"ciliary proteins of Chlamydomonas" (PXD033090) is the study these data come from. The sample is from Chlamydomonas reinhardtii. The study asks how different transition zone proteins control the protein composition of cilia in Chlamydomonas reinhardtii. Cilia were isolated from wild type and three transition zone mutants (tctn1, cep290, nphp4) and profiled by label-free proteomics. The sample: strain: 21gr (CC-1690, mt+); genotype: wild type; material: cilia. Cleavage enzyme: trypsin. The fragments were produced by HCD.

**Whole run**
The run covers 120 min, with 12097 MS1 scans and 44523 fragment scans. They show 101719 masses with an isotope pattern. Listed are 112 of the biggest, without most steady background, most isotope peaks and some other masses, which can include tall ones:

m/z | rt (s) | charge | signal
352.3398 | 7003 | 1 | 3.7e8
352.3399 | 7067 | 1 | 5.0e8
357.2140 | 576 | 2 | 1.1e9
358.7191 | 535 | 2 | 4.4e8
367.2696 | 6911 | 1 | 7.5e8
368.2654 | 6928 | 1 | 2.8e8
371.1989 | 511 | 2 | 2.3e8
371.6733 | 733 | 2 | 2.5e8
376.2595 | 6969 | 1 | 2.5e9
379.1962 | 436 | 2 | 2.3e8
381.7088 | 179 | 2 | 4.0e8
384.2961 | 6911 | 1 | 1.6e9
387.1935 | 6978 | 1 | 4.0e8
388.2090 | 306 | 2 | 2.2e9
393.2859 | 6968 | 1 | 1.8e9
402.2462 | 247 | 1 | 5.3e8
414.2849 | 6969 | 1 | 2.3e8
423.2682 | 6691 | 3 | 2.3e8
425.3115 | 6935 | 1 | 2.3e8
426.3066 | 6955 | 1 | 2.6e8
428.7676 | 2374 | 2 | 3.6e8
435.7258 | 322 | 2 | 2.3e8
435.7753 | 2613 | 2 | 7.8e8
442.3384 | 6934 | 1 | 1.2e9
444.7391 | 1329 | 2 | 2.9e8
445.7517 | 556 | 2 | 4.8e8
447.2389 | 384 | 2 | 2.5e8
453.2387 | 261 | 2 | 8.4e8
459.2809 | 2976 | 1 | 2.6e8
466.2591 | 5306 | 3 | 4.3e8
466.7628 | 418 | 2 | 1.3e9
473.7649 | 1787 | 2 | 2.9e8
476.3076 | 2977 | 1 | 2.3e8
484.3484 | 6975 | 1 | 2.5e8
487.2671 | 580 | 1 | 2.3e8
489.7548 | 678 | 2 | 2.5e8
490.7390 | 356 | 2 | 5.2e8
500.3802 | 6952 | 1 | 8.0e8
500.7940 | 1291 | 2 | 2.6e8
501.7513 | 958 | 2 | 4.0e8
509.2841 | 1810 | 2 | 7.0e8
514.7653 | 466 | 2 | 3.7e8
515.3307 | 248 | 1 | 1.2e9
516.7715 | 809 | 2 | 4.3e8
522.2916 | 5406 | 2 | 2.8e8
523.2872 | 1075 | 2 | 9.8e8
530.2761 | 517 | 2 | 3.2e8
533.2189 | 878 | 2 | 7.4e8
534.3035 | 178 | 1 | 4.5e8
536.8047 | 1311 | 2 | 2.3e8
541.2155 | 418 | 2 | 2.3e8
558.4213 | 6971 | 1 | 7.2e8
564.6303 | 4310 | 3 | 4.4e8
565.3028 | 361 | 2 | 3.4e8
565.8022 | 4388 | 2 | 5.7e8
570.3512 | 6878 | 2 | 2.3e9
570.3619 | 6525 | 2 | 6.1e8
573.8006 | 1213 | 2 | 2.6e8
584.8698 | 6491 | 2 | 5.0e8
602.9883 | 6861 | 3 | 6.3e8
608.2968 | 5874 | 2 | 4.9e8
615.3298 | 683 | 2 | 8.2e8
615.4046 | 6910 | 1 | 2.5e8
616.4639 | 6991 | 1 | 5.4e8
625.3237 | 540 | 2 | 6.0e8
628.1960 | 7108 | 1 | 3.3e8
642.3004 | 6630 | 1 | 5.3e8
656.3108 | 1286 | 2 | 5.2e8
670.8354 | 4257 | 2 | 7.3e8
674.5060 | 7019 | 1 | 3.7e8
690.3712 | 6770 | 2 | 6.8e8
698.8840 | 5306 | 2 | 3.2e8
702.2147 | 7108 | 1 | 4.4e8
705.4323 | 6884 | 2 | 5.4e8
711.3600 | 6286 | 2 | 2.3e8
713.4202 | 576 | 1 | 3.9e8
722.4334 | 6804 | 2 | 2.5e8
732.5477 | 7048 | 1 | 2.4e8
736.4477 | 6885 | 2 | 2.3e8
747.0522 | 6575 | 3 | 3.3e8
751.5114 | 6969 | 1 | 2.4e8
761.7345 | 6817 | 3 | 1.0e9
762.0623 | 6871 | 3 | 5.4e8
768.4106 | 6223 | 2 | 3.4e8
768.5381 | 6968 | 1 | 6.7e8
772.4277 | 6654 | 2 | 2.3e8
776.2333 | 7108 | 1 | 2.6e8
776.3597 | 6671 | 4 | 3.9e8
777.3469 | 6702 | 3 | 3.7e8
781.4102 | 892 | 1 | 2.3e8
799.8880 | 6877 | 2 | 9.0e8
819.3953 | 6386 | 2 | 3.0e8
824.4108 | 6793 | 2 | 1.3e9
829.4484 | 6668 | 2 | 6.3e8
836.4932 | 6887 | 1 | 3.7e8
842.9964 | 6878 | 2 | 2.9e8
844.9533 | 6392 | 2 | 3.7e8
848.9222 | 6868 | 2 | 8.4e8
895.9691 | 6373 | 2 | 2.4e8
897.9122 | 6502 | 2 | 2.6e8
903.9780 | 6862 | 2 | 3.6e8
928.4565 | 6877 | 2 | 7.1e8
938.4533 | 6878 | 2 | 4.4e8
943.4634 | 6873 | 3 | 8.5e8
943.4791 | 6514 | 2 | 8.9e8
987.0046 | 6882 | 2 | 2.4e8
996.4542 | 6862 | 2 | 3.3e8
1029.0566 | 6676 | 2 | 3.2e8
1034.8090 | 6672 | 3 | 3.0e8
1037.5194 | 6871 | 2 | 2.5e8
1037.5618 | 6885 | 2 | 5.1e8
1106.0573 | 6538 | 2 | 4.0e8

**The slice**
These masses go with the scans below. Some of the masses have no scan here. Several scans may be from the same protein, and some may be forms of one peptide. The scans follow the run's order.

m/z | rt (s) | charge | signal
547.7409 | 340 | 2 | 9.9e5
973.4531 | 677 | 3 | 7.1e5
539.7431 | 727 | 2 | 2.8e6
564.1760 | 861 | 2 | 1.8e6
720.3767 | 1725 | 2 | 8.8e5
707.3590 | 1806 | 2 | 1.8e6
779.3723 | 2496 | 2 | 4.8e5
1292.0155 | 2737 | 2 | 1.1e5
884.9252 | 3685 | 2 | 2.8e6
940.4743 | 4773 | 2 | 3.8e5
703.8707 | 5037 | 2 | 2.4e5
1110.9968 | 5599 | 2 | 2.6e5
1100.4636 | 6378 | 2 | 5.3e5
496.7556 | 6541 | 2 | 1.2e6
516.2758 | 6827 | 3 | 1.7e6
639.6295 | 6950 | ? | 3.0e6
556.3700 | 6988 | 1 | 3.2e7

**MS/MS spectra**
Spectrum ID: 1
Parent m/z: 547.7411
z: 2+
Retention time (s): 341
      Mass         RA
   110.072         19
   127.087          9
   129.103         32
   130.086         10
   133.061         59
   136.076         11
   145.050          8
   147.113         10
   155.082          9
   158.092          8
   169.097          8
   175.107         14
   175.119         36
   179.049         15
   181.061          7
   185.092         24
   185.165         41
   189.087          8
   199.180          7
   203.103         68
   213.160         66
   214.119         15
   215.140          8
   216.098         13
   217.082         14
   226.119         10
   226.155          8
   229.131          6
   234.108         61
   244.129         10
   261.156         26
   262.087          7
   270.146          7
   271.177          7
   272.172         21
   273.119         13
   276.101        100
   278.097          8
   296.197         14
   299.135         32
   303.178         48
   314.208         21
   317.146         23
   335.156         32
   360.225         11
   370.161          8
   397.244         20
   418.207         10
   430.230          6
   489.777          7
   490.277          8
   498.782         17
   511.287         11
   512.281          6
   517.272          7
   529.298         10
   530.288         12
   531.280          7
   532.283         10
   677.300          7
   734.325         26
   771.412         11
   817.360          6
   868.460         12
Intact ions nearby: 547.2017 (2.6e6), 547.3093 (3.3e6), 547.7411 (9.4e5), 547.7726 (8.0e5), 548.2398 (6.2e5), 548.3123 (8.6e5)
Interpretation: VNM(+15.99)GC(+57.02)VDQR
Posterior probability: 90%
Protein: Ubiquitin-conjugating enzyme E2 isoform (UBCX, Q8VZX3)
Fragment ions: 158.092 y1-NH3, 175.119 y1, 214.119 b2, 303.178 y2, 418.207 y3, 517.272 y4, 677.300 y5, 734.325 y6, 817.360 y7-CH4SO

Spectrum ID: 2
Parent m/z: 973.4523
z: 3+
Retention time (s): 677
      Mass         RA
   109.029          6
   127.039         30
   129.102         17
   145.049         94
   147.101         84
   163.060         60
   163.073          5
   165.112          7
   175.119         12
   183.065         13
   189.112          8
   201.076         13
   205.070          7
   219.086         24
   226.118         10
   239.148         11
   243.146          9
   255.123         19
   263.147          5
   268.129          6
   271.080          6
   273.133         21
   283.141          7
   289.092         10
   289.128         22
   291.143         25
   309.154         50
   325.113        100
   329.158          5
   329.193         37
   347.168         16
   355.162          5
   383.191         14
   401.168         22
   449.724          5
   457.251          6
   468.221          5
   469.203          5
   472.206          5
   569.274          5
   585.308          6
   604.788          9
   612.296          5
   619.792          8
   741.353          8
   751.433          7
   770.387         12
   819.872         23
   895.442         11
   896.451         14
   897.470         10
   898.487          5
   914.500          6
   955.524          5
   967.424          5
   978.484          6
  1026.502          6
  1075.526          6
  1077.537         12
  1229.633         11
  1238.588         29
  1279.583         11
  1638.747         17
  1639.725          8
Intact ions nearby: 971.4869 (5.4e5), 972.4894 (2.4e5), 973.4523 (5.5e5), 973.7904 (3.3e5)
Interpretation: NKPEQGSPGQNAAPSTDPDQQGQQQPGR at M+1
Posterior probability: 99%
Protein: PhoD-like phosphatase domain-containing protein (CHLRE_03g190900v5, A0A2K3DYB4)
Fragment ions: 175.119 y1, 226.118 b2-NH3, 243.146 b2, 283.141 PGQ internal, 329.193 y3, 355.162 PEQ internal, 401.168 PSTD internal, 449.724 y8++, 457.251 y4, 468.221 PGQNA internal, 469.203 PDQQ internal, 569.274 b11++, 585.308 y5, 604.788 b12++, 619.792 y11++, 741.353 b7, 770.387 y7, 819.872 y15++, 895.442 b9, 896.451 b9 isotope, 1026.502 y9, 1238.588 y11, 1279.583 b13, 1638.747 y15

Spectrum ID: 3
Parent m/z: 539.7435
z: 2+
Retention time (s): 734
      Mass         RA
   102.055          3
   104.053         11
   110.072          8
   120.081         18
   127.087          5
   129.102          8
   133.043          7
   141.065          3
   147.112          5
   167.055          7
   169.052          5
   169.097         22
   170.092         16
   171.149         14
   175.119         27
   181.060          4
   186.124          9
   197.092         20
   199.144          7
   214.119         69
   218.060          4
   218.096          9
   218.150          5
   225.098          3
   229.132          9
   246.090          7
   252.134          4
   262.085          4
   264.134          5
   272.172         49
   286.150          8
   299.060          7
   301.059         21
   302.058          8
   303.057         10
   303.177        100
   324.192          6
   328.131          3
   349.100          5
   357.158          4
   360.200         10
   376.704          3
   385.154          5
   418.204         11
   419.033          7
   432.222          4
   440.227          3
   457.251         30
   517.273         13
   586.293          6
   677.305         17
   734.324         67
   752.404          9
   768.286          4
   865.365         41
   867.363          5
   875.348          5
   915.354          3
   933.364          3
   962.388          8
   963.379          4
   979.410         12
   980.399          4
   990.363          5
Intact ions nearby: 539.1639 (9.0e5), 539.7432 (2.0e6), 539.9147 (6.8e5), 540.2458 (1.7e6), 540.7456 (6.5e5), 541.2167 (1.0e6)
Compared with scan 1, this peptide measures about 16.00 Da lighter. Shared peaks include scan 1's b2, y1, y2, y3, y4, y5 and y6.
Interpretation: VNMGC(+57.02)VDQR
Posterior probability: 99%
Protein: Ubiquitin-conjugating enzyme E2 isoform (UBCX, Q8VZX3)
Fragment ions: 104.053 imm M, 133.043 imm C(cam), 175.119 y1, 186.124 a2, 197.092 b2-NH3, 214.119 b2, 218.060 GC(+57.02) internal, 218.096 NM-CO internal, 246.090 NM internal, 286.150 y2-NH3, 303.177 y2, 328.131 b3-NH3, 349.100 MGC(+57.02) internal, 385.154 b4-NH3, 418.204 y3, 517.273 y4, 677.305 y5, 734.324 y6, 865.365 y7, 962.388 y8-NH3, 979.410 y8

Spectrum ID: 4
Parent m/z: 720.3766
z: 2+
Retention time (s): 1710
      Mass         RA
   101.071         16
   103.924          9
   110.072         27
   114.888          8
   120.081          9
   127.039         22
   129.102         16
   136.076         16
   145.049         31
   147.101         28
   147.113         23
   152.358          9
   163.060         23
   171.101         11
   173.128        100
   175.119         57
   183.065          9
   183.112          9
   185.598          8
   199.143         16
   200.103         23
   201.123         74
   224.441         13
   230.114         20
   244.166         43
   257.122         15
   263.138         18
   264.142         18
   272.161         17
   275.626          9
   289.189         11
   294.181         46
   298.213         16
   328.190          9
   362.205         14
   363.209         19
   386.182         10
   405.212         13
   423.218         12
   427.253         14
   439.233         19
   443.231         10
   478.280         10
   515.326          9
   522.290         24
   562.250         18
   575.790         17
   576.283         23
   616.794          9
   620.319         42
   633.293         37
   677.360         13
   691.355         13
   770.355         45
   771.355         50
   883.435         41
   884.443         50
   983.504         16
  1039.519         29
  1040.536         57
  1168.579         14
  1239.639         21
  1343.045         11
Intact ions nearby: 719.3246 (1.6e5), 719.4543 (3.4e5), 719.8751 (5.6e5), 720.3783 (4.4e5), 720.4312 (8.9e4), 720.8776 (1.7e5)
Interpretation: not identified

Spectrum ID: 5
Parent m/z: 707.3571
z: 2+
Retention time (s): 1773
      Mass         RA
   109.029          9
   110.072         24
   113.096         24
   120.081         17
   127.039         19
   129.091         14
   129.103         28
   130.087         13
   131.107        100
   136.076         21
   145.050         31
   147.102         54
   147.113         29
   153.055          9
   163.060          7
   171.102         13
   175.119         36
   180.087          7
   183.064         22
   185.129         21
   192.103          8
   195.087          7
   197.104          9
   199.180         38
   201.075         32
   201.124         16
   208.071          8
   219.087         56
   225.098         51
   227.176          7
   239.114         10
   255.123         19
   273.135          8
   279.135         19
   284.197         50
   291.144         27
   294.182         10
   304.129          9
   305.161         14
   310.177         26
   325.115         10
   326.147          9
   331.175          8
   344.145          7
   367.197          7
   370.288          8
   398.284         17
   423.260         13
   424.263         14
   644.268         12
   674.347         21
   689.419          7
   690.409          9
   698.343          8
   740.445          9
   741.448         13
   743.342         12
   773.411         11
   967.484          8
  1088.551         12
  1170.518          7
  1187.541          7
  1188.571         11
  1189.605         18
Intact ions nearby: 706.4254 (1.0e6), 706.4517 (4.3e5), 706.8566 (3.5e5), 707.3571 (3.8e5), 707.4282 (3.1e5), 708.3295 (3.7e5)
Interpretation: no reliable match

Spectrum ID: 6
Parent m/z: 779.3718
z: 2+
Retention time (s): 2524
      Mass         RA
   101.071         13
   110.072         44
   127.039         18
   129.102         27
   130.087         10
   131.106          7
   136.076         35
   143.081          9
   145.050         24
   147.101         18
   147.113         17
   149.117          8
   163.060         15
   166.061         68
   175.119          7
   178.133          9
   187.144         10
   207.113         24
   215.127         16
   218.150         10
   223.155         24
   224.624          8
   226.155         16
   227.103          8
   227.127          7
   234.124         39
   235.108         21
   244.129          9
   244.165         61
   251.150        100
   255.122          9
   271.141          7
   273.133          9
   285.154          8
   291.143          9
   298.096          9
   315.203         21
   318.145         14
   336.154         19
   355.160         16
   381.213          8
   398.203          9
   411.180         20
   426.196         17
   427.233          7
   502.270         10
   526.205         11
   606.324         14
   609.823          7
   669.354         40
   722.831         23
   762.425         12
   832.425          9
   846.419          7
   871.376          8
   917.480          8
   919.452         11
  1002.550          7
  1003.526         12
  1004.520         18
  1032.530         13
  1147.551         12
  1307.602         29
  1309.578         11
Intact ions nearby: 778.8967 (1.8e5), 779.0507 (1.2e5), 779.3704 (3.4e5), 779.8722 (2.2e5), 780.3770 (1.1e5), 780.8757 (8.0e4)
Interpretation: IHC(+57.02)DLSYPEQAPK
Posterior probability: 99%
Protein: Ubiquitin-conjugating enzyme E2 isoform (UBCX, Q8VZX3)
Fragment ions: 101.071 imm Q, 110.072 imm H, 129.102 y1-H2O, 130.087 y1-NH3, 136.076 imm Y, 147.113 y1, 223.155 a2, 226.155 y2-H2O, 227.103 PE internal, 244.165 y2, 251.150 b2, 298.096 HC(+57.02) internal, 315.203 y3, 355.160 PEQ internal, 411.180 b3, 426.196 PEQA internal, 526.205 b4, 669.354 y6, 722.831 y12++, 832.425 y7, 871.376 b7-H2O, 919.452 y8, 1032.530 y9, 1147.551 y10, 1307.602 y11

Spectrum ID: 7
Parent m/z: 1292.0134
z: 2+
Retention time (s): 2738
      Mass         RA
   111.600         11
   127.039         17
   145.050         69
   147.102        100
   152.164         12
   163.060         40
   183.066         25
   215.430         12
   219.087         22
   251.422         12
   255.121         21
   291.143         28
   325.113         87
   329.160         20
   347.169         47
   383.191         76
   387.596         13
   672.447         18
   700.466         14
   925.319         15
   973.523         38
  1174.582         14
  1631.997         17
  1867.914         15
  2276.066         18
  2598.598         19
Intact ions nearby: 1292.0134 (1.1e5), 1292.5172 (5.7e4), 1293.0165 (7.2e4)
Interpretation: unassigned

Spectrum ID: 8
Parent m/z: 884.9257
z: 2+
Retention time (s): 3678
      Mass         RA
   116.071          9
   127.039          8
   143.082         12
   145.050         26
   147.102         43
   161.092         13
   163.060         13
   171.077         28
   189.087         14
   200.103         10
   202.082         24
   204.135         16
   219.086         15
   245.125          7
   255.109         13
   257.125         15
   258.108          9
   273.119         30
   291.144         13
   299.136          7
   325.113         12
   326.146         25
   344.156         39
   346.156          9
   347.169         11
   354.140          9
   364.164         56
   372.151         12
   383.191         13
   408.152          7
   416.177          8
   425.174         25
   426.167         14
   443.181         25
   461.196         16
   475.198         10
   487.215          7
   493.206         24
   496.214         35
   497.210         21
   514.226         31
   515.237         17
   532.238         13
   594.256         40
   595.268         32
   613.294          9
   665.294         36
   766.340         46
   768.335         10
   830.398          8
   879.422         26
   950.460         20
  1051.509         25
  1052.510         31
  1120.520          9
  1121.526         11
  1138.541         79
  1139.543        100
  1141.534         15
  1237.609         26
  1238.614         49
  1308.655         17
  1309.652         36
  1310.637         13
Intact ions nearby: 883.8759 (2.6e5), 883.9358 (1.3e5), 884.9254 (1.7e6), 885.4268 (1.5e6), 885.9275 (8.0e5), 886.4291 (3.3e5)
Interpretation: not identified

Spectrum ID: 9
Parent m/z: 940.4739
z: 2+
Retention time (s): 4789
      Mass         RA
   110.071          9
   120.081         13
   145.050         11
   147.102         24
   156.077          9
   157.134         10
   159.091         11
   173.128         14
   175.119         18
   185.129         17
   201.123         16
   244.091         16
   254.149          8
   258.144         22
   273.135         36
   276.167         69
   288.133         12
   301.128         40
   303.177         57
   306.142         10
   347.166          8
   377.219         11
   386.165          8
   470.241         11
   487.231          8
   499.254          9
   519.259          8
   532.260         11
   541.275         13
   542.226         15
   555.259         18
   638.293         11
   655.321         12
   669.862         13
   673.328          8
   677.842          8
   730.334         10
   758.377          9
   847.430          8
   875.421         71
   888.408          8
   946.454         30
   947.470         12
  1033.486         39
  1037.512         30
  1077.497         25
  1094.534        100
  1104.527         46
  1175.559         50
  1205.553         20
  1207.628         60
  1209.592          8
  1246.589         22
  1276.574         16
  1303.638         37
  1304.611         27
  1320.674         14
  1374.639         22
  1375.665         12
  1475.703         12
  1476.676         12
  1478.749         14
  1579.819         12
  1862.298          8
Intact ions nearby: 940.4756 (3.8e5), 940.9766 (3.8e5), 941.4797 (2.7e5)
Interpretation: NWTGTIIGPANTVHDQR
Posterior probability: 99%
Protein: Ubiquitin-conjugating enzyme E2 isoform (UBCX, Q8VZX3)
Fragment ions: 110.071 imm H, 159.091 imm W, 175.119 y1, 273.135 a2, 301.128 b2, 303.177 y2, 519.259 y9++, 555.259 y4, 655.321 b6-H2O, 673.328 b6, 1037.512 y9, 1077.497 y10-NH3, 1094.534 y10, 1207.628 y11, 1209.592 b12-NH3, 1579.819 y15

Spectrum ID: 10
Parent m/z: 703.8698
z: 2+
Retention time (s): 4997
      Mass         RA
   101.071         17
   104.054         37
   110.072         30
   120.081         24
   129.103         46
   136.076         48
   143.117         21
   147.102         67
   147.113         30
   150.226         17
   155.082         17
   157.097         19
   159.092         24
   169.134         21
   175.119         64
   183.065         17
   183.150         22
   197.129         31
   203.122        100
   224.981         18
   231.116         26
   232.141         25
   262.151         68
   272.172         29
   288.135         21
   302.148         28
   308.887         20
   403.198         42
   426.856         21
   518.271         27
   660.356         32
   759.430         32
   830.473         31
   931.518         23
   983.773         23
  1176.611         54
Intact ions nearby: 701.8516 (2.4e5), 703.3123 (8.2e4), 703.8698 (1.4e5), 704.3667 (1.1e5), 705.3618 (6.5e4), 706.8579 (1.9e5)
Interpretation: MVGSTTAVIGLDSR
Posterior probability: 99%
Protein: PhoD-like phosphatase domain-containing protein (CHLRE_03g190900v5, A0A2K3DYB4)
Fragment ions: 104.054 imm M, 129.103 VG-CO internal, 157.097 VG internal, 175.119 y1, 203.122 a2, 231.116 b2, 262.151 y2, 288.135 b3, 660.356 y6, 759.430 y7, 830.473 y8, 931.518 y9, 1176.611 y12

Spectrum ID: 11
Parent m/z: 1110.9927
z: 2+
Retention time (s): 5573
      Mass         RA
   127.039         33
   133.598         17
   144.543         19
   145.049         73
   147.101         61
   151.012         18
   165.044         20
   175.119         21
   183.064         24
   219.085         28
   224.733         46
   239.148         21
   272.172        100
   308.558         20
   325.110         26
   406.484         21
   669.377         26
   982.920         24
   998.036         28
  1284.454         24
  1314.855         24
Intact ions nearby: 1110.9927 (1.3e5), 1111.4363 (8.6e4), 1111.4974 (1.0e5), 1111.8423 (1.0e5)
Interpretation: none found

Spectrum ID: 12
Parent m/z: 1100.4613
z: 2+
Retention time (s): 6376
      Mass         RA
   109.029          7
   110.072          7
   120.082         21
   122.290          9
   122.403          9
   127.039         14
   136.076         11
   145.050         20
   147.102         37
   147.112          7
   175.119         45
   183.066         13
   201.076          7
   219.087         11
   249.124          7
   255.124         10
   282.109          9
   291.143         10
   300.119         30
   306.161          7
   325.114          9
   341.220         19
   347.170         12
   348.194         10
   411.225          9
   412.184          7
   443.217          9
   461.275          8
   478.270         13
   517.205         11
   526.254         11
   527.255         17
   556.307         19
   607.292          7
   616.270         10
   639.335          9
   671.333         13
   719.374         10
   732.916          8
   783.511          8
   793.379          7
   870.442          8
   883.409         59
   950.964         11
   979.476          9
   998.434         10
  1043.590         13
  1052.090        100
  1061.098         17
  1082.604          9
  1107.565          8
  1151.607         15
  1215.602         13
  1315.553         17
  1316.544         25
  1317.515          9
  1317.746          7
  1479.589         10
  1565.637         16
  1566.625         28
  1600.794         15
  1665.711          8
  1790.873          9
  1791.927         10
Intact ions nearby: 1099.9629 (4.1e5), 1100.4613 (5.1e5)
Interpretation: GFGDGTVSYGMEDPDDIHMR at M+1
Posterior probability: 90%
Protein: Ubiquitin-conjugating enzyme E2 isoform (UBCX, Q8VZX3)
Fragment ions: 110.072 imm H, 120.082 imm F, 136.076 imm Y, 175.119 y1, 306.161 y2, 443.217 y3, 517.205 b6-H2O, 556.307 y4, 616.270 b7-H2O, 671.333 y5, 883.409 y7, 998.434 y8, 1315.553 y11, 1565.637 y13

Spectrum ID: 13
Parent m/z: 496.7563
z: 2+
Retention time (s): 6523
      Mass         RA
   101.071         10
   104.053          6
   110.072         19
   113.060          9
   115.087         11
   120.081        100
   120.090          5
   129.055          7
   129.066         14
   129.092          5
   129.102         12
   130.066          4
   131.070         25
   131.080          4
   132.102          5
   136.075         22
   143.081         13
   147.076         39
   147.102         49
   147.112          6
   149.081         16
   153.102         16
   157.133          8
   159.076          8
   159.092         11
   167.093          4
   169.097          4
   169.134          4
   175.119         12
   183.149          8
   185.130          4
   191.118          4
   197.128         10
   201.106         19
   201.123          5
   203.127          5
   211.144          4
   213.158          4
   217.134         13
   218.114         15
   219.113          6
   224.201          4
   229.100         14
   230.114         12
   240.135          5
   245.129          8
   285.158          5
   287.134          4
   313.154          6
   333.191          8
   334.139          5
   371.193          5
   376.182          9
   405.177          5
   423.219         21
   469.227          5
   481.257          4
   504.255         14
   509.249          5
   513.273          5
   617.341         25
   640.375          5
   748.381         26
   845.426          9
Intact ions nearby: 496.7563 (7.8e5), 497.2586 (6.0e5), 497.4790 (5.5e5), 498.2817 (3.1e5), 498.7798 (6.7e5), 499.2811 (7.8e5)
Interpretation: FPMLGNWK
Posterior probability: 99%
Protein: Ubiquitin-conjugating enzyme E2 isoform (UBCX, Q8VZX3)
Fragment ions: 104.053 imm M, 120.081 imm F, 129.102 y1-H2O, 147.112 y1, 159.092 imm W, 217.134 a2, 245.129 b2, 333.191 y2, 423.219 y7++, 504.255 y4, 617.341 y5, 748.381 y6, 845.426 y7

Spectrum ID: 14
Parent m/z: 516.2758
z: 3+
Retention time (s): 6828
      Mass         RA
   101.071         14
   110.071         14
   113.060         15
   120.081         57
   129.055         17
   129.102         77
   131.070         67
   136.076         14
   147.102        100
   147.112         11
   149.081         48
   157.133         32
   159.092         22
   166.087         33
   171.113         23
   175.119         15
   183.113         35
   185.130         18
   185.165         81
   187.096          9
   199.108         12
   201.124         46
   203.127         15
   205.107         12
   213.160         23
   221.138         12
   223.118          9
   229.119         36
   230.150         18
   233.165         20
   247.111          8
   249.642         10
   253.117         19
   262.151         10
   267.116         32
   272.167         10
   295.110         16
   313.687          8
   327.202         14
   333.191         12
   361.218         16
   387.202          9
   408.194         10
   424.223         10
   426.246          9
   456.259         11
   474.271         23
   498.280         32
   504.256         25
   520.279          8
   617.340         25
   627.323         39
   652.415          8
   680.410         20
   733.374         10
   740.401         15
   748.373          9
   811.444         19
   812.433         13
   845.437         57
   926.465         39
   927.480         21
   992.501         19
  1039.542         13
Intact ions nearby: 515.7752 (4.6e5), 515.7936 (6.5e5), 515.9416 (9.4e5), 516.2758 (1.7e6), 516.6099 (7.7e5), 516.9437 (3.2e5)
Against scan 13, the neutral mass is about 554.31 Da heavier. Recurring here: that scan's y1, y2, y4, y5, y6 and y7.
Interpretation: IDPTKFPMLGNWK
Posterior probability: 99%
Protein: Ubiquitin-conjugating enzyme E2 isoform (UBCX, Q8VZX3)
Fragment ions: 120.081 imm F, 129.102 y1-H2O, 147.112 y1, 159.092 imm W, 201.124 a2, 229.119 b2, 327.202 PTK internal, 333.191 y2, 474.271 PTKF internal, 504.256 y4, 617.340 y5, 748.373 y6, 845.437 y7, 992.501 y8
Further peaks fit a co-eluting peptide: LVM(+15.99)FLDAIEHVSR (3+, m/z 515.94): 175.119 y1, 213.160 b2, 262.151 y2, 361.218 y3, 498.280 y4, 627.323 y5, 740.401 y6, 811.444 y7, 926.465 y8

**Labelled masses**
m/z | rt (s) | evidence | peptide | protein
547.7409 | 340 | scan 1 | VNM(+15.99)GC(+57.02)VDQR | UBCX
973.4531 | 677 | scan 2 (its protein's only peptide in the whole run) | NKPEQGSPGQNAAPSTDPDQQGQQQPGR at M+1 | PhoD-like phosphatase domain-containing protein (A0A2K3DYB4) (rests on one peptide)
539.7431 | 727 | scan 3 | VNMGC(+57.02)VDQR | UBCX
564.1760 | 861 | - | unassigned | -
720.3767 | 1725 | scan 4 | unassigned | -
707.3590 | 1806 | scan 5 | unassigned | -
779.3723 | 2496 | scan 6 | IHC(+57.02)DLSYPEQAPK | UBCX
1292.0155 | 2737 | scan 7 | unassigned | -
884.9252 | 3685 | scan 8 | unassigned | -
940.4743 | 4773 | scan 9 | NWTGTIIGPANTVHDQR | UBCX
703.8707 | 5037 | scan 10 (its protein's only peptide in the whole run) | MVGSTTAVIGLDSR | PhoD-like phosphatase domain-containing protein (A0A2K3DYB4) (rests on one peptide)
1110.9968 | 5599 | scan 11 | unassigned | -
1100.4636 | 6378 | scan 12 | GFGDGTVSYGMEDPDDIHMR at M+1 | UBCX
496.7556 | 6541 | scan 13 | FPMLGNWK | UBCX
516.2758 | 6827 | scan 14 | IDPTKFPMLGNWK | UBCX
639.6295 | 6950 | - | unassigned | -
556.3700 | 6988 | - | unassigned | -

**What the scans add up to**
- Scans 1, 3, 6, 9, 12, 13 and 14: 6 peptides of Ubiquitin-conjugating enzyme E2 isoform (UBCX, Q8VZX3). These scans cover residues 21-57, 63-75, 82-90 and 94-106 of its 139 residues.
- Scans 2 and 10: 2 peptides of PhoD-like phosphatase domain-containing protein (CHLRE_03g190900v5, A0A2K3DYB4). These scans cover residues 79-106 and 511-524 of its 1132 residues.